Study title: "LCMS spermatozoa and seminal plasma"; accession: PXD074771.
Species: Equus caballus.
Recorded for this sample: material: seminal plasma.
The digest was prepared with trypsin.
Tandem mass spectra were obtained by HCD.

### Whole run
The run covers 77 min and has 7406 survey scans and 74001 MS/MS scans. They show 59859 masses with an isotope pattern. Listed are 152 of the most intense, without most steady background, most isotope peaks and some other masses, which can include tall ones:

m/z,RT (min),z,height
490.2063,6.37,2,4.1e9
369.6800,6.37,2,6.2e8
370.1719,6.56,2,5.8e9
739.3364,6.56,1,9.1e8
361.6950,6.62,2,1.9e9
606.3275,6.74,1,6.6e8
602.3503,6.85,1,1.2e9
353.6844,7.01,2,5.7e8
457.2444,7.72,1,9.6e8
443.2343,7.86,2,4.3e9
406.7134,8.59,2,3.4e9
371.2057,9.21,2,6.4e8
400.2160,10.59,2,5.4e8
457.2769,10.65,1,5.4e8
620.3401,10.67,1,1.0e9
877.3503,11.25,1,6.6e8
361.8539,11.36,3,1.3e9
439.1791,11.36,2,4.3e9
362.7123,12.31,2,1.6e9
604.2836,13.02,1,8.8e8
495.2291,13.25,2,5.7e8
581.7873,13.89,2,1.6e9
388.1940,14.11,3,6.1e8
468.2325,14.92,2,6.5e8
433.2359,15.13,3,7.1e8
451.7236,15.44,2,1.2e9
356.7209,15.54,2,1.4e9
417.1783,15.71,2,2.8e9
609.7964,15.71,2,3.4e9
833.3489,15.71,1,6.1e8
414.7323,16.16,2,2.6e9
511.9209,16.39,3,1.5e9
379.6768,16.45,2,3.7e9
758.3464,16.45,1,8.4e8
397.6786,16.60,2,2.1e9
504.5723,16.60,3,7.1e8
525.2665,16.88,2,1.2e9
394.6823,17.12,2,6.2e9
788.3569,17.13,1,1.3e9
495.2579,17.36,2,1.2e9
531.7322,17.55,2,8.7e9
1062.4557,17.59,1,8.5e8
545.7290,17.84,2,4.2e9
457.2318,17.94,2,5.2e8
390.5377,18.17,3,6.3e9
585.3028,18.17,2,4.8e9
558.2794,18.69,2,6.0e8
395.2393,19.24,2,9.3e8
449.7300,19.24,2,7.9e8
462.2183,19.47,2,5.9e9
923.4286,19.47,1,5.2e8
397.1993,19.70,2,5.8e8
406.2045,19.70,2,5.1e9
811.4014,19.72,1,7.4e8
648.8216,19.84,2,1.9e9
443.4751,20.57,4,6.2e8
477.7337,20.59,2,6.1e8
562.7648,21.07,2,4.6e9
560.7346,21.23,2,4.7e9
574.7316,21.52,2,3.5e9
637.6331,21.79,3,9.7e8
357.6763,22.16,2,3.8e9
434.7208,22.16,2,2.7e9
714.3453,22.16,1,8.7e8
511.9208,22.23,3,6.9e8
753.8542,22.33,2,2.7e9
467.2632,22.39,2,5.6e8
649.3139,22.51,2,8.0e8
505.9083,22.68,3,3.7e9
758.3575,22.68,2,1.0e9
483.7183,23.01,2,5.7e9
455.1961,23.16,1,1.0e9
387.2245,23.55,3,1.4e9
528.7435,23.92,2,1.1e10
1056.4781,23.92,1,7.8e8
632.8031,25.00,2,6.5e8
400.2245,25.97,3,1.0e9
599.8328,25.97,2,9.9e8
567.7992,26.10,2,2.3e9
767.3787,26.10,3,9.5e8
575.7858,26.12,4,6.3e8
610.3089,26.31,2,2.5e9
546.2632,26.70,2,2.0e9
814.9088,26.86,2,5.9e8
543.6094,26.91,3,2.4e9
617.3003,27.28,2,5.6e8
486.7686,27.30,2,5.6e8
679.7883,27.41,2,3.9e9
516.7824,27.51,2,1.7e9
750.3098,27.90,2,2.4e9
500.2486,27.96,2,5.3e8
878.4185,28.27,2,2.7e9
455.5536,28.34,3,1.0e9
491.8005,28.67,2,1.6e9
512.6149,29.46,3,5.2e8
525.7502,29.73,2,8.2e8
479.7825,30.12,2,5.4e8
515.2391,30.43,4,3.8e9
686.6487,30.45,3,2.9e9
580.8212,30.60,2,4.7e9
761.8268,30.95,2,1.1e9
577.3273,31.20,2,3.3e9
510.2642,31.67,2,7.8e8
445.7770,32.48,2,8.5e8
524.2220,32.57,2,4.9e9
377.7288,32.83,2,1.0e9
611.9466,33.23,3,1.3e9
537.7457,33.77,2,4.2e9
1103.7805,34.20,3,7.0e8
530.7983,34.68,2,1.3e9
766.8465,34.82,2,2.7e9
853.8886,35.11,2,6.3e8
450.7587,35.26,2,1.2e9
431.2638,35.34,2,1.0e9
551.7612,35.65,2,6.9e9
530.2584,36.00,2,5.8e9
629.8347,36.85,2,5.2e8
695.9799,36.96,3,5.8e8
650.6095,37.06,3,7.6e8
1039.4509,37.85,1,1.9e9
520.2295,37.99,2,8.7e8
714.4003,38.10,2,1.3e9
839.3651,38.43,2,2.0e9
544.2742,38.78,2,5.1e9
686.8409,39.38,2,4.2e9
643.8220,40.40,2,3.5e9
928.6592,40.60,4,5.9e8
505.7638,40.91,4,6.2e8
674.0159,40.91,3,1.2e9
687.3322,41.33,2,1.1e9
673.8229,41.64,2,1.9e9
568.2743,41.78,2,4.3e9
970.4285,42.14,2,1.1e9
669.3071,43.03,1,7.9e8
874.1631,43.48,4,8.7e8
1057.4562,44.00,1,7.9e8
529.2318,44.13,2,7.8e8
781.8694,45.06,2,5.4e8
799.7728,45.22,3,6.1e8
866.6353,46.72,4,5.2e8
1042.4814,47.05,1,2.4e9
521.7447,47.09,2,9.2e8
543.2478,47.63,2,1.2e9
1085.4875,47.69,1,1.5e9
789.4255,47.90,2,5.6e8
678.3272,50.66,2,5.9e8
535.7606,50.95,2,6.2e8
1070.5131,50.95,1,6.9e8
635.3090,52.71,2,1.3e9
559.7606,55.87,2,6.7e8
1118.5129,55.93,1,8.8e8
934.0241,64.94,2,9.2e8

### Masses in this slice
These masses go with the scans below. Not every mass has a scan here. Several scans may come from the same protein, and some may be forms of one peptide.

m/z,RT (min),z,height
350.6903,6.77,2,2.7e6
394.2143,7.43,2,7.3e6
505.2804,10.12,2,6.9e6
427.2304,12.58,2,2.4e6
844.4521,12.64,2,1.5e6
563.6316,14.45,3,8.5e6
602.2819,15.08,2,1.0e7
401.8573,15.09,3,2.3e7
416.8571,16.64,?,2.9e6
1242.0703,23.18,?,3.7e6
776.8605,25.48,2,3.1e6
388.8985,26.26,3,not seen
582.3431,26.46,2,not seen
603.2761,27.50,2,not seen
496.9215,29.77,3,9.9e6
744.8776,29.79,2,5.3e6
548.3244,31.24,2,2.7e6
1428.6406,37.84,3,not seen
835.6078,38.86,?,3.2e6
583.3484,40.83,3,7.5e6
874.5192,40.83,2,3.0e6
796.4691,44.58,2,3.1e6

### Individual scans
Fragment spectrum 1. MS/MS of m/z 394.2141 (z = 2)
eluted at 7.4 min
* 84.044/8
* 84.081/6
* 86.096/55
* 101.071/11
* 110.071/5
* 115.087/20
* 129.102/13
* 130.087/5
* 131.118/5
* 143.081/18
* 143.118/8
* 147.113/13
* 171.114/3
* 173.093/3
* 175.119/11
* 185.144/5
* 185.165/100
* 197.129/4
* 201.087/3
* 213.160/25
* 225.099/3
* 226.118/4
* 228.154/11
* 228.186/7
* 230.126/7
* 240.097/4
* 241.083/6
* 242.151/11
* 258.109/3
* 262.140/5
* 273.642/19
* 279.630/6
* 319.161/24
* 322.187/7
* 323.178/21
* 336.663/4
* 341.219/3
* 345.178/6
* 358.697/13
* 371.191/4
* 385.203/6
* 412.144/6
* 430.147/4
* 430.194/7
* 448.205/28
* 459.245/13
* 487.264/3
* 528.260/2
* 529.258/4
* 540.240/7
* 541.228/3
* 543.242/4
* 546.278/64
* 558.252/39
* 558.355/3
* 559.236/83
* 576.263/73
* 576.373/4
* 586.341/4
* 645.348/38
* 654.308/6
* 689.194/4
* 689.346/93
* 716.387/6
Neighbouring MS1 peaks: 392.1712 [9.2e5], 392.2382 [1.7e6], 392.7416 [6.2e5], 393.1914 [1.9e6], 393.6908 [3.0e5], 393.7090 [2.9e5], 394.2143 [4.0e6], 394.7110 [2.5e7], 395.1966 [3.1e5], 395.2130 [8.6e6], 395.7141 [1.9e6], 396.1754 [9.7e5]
Match: AAVSHFR, 99%
Fragment annotation:
175.119 y1
322.187 y2
459.245 y3
546.278 y4
273.642 y4++
645.348 y5
323.178 y5++
716.387 y6
358.697 y6++
143.081 b2
242.151 b3
115.087 a2
110.071 immonium H
Probably mixed in: VLQEGDK/2 at m/z 394.71, with y1 147.113, b2 213.160, y2 262.140, y3 319.161, b3 341.219, y4 448.205, y5 576.263, y6 689.346

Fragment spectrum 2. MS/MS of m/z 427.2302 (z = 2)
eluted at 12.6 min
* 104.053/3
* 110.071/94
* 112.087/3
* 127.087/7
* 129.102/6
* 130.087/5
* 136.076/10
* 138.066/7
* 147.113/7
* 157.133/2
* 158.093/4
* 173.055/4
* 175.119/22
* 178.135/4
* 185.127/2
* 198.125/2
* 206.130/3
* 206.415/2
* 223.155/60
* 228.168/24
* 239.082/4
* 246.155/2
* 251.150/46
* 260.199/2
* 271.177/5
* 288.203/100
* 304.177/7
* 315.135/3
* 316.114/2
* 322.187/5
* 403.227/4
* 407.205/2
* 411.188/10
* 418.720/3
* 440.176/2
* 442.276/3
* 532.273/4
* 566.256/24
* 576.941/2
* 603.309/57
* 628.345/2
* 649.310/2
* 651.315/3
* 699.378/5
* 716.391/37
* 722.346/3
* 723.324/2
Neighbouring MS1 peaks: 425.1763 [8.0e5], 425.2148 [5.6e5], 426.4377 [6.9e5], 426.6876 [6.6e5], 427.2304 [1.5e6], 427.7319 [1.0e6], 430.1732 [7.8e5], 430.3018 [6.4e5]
Match: HLAEDIR, 99%
Fragment annotation:
175.119 y1
288.203 y2
403.227 y3
532.273 y4
603.309 y5
716.391 y6
251.150 b2
322.187 b3
566.256 b5
158.093 y1-NH3
271.177 y2-NH3
304.177 b3-H2O
223.155 a2
418.720 p-NH3++
157.133 internal-LA-CO
185.127 internal-LA
316.114 internal-AED
110.071 immonium H
112.087 immonium R-NH3

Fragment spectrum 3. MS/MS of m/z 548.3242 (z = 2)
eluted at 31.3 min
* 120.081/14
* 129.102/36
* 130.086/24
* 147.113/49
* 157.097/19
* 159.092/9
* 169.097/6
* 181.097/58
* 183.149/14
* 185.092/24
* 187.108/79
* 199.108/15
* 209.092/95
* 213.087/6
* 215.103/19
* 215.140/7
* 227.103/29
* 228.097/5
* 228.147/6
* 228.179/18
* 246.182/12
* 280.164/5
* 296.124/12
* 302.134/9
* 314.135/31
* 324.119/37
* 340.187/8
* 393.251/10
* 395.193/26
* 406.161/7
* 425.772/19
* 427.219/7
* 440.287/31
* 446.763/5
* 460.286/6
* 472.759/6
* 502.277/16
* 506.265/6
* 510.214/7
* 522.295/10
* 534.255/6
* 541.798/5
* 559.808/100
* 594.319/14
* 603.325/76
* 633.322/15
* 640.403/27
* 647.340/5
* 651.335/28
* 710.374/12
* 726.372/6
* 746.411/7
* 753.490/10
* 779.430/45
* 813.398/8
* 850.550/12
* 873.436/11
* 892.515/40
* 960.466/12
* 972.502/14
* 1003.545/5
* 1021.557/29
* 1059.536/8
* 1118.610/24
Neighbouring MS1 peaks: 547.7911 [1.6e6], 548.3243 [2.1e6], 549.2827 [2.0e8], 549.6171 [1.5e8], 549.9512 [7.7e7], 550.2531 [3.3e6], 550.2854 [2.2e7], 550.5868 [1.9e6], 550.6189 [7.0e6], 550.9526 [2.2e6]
Match: ASSPISLPPVK, 90%
Fragment annotation:
147.113 y1
246.182 y2
440.287 y4
640.403 y6
753.490 y7
425.772 y8++
129.102 y1-H2O
130.086 y1-NH3
460.286 y9-H2O++
228.097 b3-H2O
Probably mixed in: EPDVSPEIKEEFVK/3 at m/z 549.28, with b2 227.103, y3 393.251, y4 522.295, y5 651.335, y6 779.430, y7 892.515, y8 1021.557, y9 1118.610

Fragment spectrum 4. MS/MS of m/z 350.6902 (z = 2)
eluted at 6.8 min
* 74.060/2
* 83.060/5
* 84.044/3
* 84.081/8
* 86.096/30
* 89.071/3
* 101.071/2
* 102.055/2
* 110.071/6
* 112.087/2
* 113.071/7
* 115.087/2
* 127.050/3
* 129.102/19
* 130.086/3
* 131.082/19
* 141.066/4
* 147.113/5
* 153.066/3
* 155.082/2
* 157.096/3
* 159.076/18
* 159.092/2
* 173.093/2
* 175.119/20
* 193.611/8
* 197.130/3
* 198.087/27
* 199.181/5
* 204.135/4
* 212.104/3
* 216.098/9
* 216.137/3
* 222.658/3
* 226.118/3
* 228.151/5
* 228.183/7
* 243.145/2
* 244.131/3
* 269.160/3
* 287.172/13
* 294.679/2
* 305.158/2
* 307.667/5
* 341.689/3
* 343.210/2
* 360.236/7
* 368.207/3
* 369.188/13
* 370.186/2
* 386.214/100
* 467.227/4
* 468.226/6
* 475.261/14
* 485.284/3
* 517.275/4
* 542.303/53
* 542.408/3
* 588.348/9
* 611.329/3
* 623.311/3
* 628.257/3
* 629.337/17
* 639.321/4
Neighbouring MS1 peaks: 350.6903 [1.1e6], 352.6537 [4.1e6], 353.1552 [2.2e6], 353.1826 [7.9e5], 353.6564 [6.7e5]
Match: ASGVPNR, 85%
Fragment annotation:
175.119 y1
386.214 y3
485.284 y4
243.145 y4++
542.303 y5
629.337 y6
159.076 b2
216.098 b3
368.207 y3-H2O
369.188 y3-NH3
611.329 y6-H2O
141.066 b2-H2O
198.087 b3-H2O
131.082 a2
341.689 p-H2O++
129.102 internal-GV-CO
157.096 internal-GV
197.130 internal-VP
212.104 internal-PN
226.118 internal-SGV-H2O
244.131 internal-SGV
112.087 immonium R-NH3

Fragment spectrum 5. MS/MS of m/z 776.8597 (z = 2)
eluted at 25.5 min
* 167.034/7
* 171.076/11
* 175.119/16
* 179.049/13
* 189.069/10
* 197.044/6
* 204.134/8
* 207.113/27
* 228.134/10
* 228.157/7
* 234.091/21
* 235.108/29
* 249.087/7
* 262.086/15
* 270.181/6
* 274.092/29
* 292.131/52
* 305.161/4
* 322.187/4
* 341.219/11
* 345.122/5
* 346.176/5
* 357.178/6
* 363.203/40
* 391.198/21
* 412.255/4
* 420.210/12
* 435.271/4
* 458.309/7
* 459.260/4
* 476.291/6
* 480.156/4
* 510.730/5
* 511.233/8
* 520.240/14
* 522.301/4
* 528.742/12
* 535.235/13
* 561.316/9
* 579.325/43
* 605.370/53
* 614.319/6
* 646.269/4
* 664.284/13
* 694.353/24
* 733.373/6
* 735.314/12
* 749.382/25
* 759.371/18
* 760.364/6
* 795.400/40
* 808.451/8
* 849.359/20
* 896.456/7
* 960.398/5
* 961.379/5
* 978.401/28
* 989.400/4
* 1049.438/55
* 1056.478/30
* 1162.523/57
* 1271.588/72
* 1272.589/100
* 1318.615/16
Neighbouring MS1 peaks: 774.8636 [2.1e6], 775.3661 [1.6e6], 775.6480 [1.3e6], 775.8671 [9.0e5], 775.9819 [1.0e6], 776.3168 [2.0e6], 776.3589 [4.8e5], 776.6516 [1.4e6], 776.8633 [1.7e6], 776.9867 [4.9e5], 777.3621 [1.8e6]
Match: YAGVLAENAEDSEGK, 99%
Fragment annotation:
204.134 y2
420.210 y4
535.235 y5
664.284 y6
735.314 y7
849.359 y8
978.401 y9
1049.438 y10
1162.523 y11
1318.615 y13
235.108 b2
292.131 b3
391.198 b4
646.269 y6-H2O
960.398 y9-H2O
961.379 y9-NH3
207.113 a2
363.203 a4
228.134 internal-AGV
270.181 internal-GVL
341.219 internal-AGVL

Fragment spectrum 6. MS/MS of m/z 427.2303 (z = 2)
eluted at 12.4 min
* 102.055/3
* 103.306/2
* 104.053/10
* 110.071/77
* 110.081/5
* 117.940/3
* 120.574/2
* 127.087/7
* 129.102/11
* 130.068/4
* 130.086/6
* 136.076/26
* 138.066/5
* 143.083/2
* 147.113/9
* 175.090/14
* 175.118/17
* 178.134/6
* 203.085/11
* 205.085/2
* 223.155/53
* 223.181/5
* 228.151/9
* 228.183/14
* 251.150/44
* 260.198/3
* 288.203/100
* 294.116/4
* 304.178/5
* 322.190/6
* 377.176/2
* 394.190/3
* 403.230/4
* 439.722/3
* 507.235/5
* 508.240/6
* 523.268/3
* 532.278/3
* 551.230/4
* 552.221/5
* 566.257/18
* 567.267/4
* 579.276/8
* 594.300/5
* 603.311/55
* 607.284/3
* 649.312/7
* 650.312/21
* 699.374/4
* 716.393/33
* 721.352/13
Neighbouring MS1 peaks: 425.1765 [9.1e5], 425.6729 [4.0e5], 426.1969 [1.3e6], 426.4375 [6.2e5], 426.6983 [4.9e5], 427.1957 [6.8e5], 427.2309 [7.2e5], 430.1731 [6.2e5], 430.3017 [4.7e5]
Same precursor as scan 2 and at about the same time. Shared peaks include that scan's b3, b5, y1, y2, y3, y4, y5 and y6.
Match: HLAEDIR, 99%
Fragment annotation:
175.118 y1
288.203 y2
403.230 y3
532.278 y4
603.311 y5
716.393 y6
251.150 b2
322.190 b3
566.257 b5
699.374 y6-NH3
304.178 b3-H2O
223.155 a2
102.055 immonium E
110.071 immonium H

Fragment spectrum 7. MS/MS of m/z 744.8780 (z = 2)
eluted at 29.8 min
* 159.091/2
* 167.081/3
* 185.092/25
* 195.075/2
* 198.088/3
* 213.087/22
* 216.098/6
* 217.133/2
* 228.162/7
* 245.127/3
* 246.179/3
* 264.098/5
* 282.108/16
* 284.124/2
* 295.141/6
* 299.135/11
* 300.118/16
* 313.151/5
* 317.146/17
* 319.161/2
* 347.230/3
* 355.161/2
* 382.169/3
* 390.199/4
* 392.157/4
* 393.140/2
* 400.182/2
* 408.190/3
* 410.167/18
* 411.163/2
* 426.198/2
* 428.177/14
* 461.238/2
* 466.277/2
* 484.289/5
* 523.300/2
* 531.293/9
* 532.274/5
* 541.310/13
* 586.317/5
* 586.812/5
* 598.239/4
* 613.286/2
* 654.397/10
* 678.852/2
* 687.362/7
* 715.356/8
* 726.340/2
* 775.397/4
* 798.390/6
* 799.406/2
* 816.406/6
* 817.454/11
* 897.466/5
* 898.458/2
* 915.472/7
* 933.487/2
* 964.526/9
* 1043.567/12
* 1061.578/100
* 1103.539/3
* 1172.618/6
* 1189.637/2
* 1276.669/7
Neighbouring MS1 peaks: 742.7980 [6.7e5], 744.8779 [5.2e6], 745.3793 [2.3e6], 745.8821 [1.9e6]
Match: DPSQPFYLGHTVK, 99%
Fragment annotation:
246.179 y2
347.230 y3
484.289 y4
541.310 y5
654.397 y6
817.454 y7
964.526 y8
1061.578 y9
531.293 y9++
1189.637 y10
1276.669 y11
687.362 y12++
213.087 b2
300.118 b3
428.177 b4
466.277 y4-H2O
523.300 y5-H2O
1043.567 y9-H2O
1172.618 y10-NH3
586.317 y10-H2O++
586.812 y10-NH3++
678.852 y12-NH3++
195.075 b2-H2O
282.108 b3-H2O
410.167 b4-H2O
613.286 b11-H2O++
185.092 a2
400.182 a4
198.088 internal-SQ-H2O
216.098 internal-SQ
217.133 internal-PF-CO
245.127 internal-PF
295.141 internal-PSQ-H2O
313.151 internal-PSQ
408.190 internal-PFY
715.356 internal-PFYLGH

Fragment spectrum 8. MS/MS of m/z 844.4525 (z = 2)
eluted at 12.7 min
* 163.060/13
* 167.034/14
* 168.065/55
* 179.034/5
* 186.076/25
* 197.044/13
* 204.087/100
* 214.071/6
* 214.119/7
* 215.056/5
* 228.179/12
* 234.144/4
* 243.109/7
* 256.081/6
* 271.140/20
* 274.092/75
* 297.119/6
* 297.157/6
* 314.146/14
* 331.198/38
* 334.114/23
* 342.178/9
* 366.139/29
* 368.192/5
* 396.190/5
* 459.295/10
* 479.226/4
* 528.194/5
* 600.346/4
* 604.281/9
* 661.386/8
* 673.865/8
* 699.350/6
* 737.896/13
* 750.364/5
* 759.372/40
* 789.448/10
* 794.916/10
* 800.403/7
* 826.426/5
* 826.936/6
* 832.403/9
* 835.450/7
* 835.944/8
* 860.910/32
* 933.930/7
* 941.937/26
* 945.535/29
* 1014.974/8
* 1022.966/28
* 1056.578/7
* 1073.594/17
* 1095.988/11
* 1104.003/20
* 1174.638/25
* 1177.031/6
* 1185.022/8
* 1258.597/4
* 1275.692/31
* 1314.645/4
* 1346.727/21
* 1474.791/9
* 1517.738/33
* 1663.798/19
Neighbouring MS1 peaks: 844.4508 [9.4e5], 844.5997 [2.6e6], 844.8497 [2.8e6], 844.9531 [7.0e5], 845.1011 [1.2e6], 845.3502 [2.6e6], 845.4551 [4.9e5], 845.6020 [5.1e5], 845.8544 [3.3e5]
Match: VNGAATTQGVQTTKPSK, 99%
Fragment annotation:
234.144 y2
331.198 y3
459.295 y4
661.386 y6
789.448 y7
945.535 y9
1073.594 y10
1174.638 y11
1275.692 y12
1346.727 y13
673.865 y13++
1474.791 y15
737.896 y15++
794.916 y16++
214.119 b2
271.140 b3
342.178 b4
1056.578 y10-NH3
396.190 b5-NH3
835.450 p-H2O++
835.944 p-NH3++
243.109 internal-NGA
314.146 internal-NGAA

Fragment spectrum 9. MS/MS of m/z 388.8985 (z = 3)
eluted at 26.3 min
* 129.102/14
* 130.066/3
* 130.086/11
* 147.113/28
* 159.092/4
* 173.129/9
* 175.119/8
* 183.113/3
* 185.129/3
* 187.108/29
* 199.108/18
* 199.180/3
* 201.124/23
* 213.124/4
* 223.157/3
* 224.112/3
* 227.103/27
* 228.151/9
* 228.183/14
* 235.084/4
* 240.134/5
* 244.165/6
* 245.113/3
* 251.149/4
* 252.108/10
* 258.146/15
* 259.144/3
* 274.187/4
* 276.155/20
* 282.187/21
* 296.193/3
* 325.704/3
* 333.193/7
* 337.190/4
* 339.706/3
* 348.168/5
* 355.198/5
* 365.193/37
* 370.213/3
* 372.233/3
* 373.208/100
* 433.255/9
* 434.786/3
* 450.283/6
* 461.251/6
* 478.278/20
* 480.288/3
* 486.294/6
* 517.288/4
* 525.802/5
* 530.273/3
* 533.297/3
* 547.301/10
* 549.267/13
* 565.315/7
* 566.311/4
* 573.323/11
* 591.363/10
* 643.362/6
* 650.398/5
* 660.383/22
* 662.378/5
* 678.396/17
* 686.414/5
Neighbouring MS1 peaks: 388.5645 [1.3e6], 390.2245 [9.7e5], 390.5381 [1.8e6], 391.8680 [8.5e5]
Match: LNHLLSIPEK isolated at M+1, 99%
Fragment annotation:
147.113 y1
276.155 y2
373.208 y3
187.108 y3++
486.294 y4
573.323 y5
686.414 y6
525.802 y9++
365.193 b3
478.278 b4
591.363 b5
678.396 b6
129.102 y1-H2O
130.086 y1-NH3
258.146 y2-H2O
130.066 y2-NH3++
355.198 y3-H2O
517.288 y9-NH3++
348.168 b3-NH3
461.251 b4-NH3
660.383 b6-H2O
450.283 a4
650.398 a6
173.129 internal-LS-CO
183.113 internal-LS-H2O
199.108 internal-PE-CO
201.124 internal-LS
223.157 internal-HL-CO
227.103 internal-PE
251.149 internal-HL
252.108 internal-NH

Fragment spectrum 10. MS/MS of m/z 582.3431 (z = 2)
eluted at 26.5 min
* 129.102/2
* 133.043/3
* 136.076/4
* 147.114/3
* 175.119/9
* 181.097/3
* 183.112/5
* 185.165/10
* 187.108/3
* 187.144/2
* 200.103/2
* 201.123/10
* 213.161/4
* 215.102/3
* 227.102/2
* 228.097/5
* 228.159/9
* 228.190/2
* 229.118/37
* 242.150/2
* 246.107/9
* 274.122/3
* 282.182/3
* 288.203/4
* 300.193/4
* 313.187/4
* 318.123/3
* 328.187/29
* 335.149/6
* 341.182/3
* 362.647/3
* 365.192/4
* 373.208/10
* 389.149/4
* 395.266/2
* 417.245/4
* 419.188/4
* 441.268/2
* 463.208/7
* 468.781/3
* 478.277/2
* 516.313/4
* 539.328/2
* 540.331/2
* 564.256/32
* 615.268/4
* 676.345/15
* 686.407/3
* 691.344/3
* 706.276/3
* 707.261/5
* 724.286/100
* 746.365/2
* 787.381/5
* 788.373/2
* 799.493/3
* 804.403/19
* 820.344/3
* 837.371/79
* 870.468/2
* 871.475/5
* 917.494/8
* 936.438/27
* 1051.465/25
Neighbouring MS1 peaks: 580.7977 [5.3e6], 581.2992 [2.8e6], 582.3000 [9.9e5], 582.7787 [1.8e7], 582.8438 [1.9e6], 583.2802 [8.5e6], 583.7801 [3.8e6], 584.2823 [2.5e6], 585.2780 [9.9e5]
Match: LNHLLSIPEK, 90%
Fragment annotation:
147.114 y1
373.208 y3
686.407 y6
799.493 y7
468.781 y8++
365.192 b3
478.277 b4
129.102 y1-H2O
Probably mixed in: LDVLC(+57.02)TQC(+57.02)R/2 at m/z 582.78, with y1 175.119, b2 229.118, b3 328.187, y2 335.149, b4 441.268, y3 463.208, y4 564.256, y5 724.286, y6 837.371, y7 936.438, y8 1051.465

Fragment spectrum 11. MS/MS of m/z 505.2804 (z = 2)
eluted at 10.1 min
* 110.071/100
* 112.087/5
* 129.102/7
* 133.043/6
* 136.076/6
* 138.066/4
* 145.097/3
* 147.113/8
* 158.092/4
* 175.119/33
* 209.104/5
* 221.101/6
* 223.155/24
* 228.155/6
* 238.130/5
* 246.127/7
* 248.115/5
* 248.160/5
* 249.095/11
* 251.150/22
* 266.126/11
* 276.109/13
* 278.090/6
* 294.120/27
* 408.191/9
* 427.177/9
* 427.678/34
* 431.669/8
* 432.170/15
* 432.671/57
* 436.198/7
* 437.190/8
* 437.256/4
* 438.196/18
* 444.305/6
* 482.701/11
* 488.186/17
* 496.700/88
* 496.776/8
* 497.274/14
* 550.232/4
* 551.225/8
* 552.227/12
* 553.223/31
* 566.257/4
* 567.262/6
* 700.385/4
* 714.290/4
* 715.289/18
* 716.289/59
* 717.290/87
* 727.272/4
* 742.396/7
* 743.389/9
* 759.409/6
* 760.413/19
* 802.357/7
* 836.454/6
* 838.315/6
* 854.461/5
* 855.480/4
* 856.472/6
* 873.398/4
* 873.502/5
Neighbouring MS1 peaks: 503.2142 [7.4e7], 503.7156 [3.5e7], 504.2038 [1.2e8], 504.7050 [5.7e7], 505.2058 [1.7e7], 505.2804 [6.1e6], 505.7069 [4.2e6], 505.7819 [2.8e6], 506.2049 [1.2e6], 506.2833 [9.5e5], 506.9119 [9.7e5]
Compared with scan 6, this peptide measures about 156.10 Da heavier. The peaks in common include that scan's b2, b5 and y1. Moved by the same mass: scan 6's y2 to 444.305 (y3 here), y5 to 759.409 (y6 here).
Match: HLAEDIRR, 65% / HLGEERLR, 15%
More than one sequence is compatible with the scan.
Fragment annotation (top candidate):
175.119 y1
444.305 y3
759.409 y6
251.150 b2
566.257 b5
158.092 y1-NH3
223.155 a2
110.071 immonium H
112.087 immonium R-NH3

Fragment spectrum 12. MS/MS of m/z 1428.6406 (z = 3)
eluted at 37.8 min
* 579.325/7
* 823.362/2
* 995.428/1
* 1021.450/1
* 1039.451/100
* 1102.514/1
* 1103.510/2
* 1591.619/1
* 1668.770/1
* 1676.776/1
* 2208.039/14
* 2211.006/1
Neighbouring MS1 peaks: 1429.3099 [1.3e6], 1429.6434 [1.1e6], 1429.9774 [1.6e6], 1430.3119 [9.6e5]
Match: no confident match

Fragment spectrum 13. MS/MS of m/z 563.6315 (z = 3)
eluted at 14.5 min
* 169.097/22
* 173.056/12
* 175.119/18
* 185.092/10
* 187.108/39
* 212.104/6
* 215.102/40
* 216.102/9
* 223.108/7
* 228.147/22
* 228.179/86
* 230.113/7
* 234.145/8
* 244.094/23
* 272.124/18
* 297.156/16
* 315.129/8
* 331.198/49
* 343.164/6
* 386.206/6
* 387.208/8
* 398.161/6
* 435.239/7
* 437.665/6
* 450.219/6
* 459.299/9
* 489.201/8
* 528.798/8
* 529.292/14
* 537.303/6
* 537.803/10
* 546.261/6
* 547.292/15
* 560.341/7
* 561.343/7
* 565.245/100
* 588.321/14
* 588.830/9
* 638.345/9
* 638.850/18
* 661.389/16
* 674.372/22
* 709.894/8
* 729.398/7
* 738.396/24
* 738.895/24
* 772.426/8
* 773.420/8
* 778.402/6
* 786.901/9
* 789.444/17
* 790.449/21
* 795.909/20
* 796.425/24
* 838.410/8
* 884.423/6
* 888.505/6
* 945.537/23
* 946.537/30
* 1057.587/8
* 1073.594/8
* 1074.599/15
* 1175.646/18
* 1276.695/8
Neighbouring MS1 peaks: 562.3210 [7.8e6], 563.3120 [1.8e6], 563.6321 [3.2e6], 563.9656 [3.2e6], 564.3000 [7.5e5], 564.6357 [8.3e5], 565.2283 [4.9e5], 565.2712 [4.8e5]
Against scan 8, this peptide measures about 0.98 Da heavier. Shared peaks include that scan's y2, y3, y4, y6, y7 and y9. Moved by the same mass, divided by the ion's charge: that scan's y10 to 1074.599, y11 to 1175.646, y12 to 1276.695, y15++ to 738.396.
Match: VNGAATTQ(+0.98)GVQTTKPSK, 55% / VNGAATTQGVQ(+0.98)TTKPSK, 40%
Localization is not certain.
Fragment annotation (top candidate):
234.145 y2
331.198 y3
459.299 y4
560.341 y5
661.389 y6
789.444 y7
888.505 y8
945.537 y9
1074.599 y10
537.803 y10++
1175.646 y11
588.321 y11++
1276.695 y12
638.850 y12++
674.372 y13++
709.894 y14++
738.396 y15++
772.426 y7-NH3
528.798 y10-H2O++
529.292 y10-NH3++
729.398 y15-H2O++
786.901 y16-NH3++
386.206 internal-GVQT
738.895 y15++ 13C

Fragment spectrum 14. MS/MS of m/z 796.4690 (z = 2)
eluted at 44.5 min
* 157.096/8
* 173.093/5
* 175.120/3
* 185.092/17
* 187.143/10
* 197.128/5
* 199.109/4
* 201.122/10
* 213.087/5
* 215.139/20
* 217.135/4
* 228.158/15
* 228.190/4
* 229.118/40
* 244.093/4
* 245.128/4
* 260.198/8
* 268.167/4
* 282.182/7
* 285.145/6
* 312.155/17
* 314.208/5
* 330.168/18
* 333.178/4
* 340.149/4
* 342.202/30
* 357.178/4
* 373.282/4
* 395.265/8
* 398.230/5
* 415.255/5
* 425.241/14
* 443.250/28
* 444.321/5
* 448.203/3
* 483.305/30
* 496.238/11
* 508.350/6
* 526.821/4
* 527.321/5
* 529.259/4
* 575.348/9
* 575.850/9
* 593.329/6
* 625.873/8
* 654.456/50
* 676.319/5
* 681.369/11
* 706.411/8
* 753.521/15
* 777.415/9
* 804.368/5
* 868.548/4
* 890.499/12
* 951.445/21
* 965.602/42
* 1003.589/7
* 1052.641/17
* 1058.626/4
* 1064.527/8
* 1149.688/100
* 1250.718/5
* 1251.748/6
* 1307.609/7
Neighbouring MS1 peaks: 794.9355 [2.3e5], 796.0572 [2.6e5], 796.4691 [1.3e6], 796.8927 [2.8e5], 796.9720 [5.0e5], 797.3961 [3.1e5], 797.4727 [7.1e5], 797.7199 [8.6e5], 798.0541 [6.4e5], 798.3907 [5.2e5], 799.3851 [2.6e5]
Match: LDLTPSPDVPLAILK, 99%
Fragment annotation:
260.198 y2
373.282 y3
444.321 y4
654.456 y6
753.521 y7
868.548 y8
965.602 y9
483.305 y9++
1052.641 y10
526.821 y10++
1149.688 y11
575.348 y11++
625.873 y12++
229.118 b2
342.202 b3
443.250 b4
425.241 b4-H2O
201.122 a2
314.208 a3
415.255 a4
157.096 internal-PS-CO
185.092 internal-PS
187.143 internal-LT-CO
197.128 internal-VP
199.109 internal-TP
213.087 internal-PD
215.139 internal-LT
282.182 internal-PLA
312.155 internal-PDV
330.168 internal-DLT
395.265 internal-PLAI
496.238 internal-PSPDV
508.350 internal-PLAIL
593.329 internal-PDVPLA
527.321 y10++ 13C
575.850 y11++ 13C
Probably mixed in: ATIDQIFQDLDADK/2 at m/z 796.89, with b2 173.093, y3 333.178, y4 448.203, b5 529.259, y6 676.319, y8 951.445, y9 1064.527, y11 1307.609

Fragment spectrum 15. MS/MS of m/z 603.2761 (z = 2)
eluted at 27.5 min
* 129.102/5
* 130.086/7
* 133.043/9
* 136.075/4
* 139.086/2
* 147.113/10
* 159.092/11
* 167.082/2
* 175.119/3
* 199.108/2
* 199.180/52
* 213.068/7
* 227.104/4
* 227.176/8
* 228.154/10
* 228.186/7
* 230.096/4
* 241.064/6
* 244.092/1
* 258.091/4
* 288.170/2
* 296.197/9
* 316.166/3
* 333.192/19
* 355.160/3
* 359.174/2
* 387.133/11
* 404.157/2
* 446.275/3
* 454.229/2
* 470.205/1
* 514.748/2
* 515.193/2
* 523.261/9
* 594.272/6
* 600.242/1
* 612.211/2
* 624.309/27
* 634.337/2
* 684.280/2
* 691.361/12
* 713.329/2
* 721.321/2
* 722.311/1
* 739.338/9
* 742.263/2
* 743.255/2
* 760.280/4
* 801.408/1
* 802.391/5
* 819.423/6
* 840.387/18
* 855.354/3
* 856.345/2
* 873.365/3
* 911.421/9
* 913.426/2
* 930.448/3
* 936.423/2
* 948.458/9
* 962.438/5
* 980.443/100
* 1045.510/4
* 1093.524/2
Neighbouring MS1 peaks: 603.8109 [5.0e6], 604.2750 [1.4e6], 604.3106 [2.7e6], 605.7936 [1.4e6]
Match: C(+57.02)PEQGGMIWK, 99%
Fragment annotation:
147.113 y1
333.192 y2
446.275 y3
634.337 y5
691.361 y6
819.423 y7
948.458 y8
1045.510 y9
523.261 y9++
258.091 b2
387.133 b3
515.193 b4
760.280 b7
873.365 b8
129.102 y1-H2O
130.086 y1-NH3
316.166 y2-NH3
802.391 y7-NH3
930.448 y8-H2O
514.748 y9-NH3++
612.211 b6-NH3
742.263 b7-H2O
743.255 b7-NH3
855.354 b8-H2O
856.345 b8-NH3
133.043 a1
230.096 a2
594.272 p-H2O++
355.160 internal-PEQ
359.174 internal-GGMI
600.242 internal-PEQGGM
159.092 immonium W

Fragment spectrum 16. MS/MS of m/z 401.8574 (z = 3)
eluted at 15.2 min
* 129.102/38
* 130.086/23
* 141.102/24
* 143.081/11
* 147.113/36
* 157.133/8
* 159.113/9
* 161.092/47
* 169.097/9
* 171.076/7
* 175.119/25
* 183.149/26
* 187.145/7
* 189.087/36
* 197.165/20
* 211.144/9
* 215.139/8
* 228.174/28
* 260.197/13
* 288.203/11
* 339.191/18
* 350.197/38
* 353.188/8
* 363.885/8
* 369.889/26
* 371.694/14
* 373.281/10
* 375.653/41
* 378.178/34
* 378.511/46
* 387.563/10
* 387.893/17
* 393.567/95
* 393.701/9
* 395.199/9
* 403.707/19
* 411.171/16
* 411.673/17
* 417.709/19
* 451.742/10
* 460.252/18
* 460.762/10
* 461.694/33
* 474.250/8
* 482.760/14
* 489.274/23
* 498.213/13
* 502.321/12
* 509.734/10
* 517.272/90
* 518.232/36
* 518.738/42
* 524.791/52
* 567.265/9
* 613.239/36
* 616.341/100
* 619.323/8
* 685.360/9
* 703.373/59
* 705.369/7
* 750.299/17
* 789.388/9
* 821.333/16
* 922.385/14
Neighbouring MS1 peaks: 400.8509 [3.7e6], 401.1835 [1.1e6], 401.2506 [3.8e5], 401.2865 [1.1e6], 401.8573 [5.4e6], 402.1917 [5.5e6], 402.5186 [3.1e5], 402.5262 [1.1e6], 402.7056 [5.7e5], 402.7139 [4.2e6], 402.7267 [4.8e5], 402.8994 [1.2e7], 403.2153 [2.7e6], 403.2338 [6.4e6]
Match: APLTAHDC(+57.02)YR, 99%
Fragment annotation:
175.119 y1
498.213 y3
613.239 y4
750.299 y5
375.653 y5++
821.333 y6
411.171 y6++
922.385 y7
461.694 y7++
518.232 y8++
378.178 y9+++
169.097 b2
141.102 a2
378.511 y9+++ 13C
411.673 y6++ 13C
518.738 y8++ 13C

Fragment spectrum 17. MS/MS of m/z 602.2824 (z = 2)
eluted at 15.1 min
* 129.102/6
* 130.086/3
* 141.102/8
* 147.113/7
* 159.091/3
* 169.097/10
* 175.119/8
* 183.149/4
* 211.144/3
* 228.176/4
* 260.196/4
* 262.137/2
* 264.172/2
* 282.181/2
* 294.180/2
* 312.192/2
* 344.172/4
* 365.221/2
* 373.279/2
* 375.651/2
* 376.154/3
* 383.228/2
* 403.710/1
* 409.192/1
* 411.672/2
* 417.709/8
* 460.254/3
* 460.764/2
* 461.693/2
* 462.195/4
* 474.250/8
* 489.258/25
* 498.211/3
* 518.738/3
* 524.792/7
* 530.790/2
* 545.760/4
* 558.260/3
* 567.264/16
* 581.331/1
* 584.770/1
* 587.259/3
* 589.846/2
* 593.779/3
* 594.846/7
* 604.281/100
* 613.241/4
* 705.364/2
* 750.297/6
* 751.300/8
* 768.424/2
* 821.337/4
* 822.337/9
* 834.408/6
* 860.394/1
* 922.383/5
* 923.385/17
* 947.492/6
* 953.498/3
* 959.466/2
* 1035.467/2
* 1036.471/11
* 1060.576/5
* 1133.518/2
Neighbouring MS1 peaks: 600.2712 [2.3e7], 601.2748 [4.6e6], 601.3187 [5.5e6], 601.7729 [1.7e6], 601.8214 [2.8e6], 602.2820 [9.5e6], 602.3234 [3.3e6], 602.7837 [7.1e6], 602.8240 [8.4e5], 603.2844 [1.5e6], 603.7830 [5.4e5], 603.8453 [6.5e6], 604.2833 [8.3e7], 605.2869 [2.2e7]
Same neutral mass as scan 16, at another charge and at about the same time. Recurring here: that scan's y1, y3, y4, y5, y5++, y6, y7 and y7++.
Match: APLTAHDC(+57.02)YR, 99%
Fragment annotation:
175.119 y1
498.211 y3
613.241 y4
750.297 y5
375.651 y5++
821.337 y6
922.383 y7
461.693 y7++
1035.467 y8
169.097 b2
282.181 b3
383.228 b4
264.172 b3-H2O
365.221 b4-H2O
141.102 a2

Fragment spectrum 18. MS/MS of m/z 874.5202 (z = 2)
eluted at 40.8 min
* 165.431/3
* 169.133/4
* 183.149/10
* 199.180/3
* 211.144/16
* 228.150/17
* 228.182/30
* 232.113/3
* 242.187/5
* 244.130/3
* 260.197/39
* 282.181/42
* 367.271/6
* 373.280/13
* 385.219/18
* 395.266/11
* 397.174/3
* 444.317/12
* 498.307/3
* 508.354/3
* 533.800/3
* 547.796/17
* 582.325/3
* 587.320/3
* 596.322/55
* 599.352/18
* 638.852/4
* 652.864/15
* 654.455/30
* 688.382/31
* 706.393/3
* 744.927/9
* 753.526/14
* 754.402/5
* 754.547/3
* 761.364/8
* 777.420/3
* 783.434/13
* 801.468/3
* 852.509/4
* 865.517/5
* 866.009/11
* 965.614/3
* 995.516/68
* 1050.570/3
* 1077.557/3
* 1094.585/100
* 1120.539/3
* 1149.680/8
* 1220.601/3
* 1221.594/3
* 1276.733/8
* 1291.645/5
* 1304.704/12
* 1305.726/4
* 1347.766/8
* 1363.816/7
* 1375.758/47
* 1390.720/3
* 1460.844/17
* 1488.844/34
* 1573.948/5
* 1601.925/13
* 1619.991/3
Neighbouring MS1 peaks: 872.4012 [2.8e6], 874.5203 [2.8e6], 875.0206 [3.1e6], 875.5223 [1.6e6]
Against scan 14, the neutral mass is about 156.10 Da heavier. The peaks in common include scan 14's y2, y3, y4, y6, y7 and y11. Shifted by that mass: scan 14's b2 to 385.219 (b3 here), b3 to 498.307 (b4 here), b4 to 599.352 (b5 here).
Match: RLDLTPSPDVPLAILK, 99%
Fragment annotation:
260.197 y2
373.280 y3
444.317 y4
654.455 y6
753.526 y7
1149.680 y11
1363.816 y13
385.219 b3
498.307 b4
599.352 b5
783.434 b7
995.516 b9
1094.585 b10
547.796 b10++
596.322 b11++
652.864 b12++
1375.758 b13
688.382 b13++
1488.844 b14
744.927 b14++
1601.925 b15
801.468 b15++
242.187 y2-H2O
1460.844 y14-H2O
582.325 b5-NH3
1077.557 b10-NH3
587.320 b11-H2O++
1347.766 a13
865.517 p-H2O++
866.009 p-NH3++
183.149 internal-PL-CO
211.144 internal-PL
282.181 internal-PLA
395.266 internal-PLAI
397.174 internal-PSPD

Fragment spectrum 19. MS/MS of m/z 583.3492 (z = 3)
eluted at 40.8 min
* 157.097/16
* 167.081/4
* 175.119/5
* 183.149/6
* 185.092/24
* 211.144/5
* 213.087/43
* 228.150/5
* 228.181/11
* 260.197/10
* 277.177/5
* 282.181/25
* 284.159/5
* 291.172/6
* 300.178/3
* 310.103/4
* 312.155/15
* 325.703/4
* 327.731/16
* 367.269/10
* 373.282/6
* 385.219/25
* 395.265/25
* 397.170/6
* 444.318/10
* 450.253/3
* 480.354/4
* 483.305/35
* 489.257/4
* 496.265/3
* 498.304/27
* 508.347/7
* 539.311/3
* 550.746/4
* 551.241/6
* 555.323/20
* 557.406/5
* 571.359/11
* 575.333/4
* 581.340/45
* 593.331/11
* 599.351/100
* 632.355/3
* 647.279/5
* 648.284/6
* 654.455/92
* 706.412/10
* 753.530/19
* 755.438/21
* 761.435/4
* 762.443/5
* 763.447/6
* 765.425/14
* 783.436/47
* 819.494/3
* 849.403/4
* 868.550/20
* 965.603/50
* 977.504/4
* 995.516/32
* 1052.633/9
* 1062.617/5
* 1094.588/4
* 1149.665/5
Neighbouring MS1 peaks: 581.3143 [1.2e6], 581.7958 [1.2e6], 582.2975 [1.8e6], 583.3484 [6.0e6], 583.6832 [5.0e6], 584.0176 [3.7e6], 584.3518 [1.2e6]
Same neutral mass as scan 18, at another charge and at about the same time. The peaks in common include that scan's b7, b9, b10, y2, y3, y4, y6 and y7.
Match: RLDLTPSPDVPLAILK, 99%
Fragment annotation:
260.197 y2
373.282 y3
444.318 y4
557.406 y5
654.455 y6
327.731 y6++
753.530 y7
868.550 y8
965.603 y9
483.305 y9++
1052.633 y10
385.219 b3
498.304 b4
599.351 b5
300.178 b5++
783.436 b7
995.516 b9
1094.588 b10
581.340 b5-H2O
291.172 b5-H2O++
765.425 b7-H2O
977.504 b9-H2O
489.257 b9-H2O++
571.359 a5
755.438 a7
157.097 internal-PS-CO
167.081 internal-PS-H2O
183.149 internal-PL-CO
185.092 internal-PS
211.144 internal-PL
213.087 internal-PD
282.181 internal-PLA
312.155 internal-PDV
395.265 internal-PLAI
397.170 internal-PSPD
508.347 internal-PLAIL
593.331 internal-PDVPLA

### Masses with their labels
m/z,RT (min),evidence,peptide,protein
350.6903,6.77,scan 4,ASGVPNR,a variant or close relative of IGL
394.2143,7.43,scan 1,AAVSHFR,LGMN
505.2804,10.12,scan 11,HLAEDIRR (uncertain),"LGMN, if the peptide is right"
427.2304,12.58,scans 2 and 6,HLAEDIR,LGMN
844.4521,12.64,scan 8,VNGAATTQGVQTTKPSK,IGL
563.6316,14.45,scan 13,VNGAATTQ(+0.98)GVQTTKPSK (site uncertain),IGL
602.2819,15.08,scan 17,APLTAHDC(+57.02)YR,LGMN
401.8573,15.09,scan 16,APLTAHDC(+57.02)YR,LGMN
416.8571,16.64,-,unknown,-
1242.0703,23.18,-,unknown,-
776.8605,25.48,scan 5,YAGVLAENAEDSEGK,C1GALT1C1
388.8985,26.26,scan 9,LNHLLSIPEK isolated at M+1,C1GALT1C1
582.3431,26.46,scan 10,LNHLLSIPEK,C1GALT1C1
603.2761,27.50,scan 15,C(+57.02)PEQGGMIWK,C1GALT1C1
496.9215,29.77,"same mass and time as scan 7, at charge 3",DPSQPFYLGHTVK,C1GALT1C1
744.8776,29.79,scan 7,DPSQPFYLGHTVK,C1GALT1C1
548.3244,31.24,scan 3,ASSPISLPPVK,LGMN
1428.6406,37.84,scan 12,unknown,-
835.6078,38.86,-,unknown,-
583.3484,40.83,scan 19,RLDLTPSPDVPLAILK,LGMN
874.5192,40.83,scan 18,RLDLTPSPDVPLAILK,LGMN
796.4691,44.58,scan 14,LDLTPSPDVPLAILK,LGMN

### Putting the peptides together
- Scans 1, 2, 3, 6, 14, 16, 17, 18 and 19: 6 peptides of Legumain (LGMN, F6QSX9). These scans cover residues 301-327, 341-347 and 382-398 of its 444 residues. Scan 11 may belong here too.
- Scans 4, 8 and 13: 2 peptides of Immmunoglobulin lambda light chain variable region (IGL, A0A0A1E981) or of its close relatives.
- Scans 5, 7, 9, 10 and 15: 4 peptides of C1GALT1 specific chaperone 1 (C1GALT1C1, F6WX44). These scans cover residues 169-181, 204-223 and 236-250 of its 325 residues.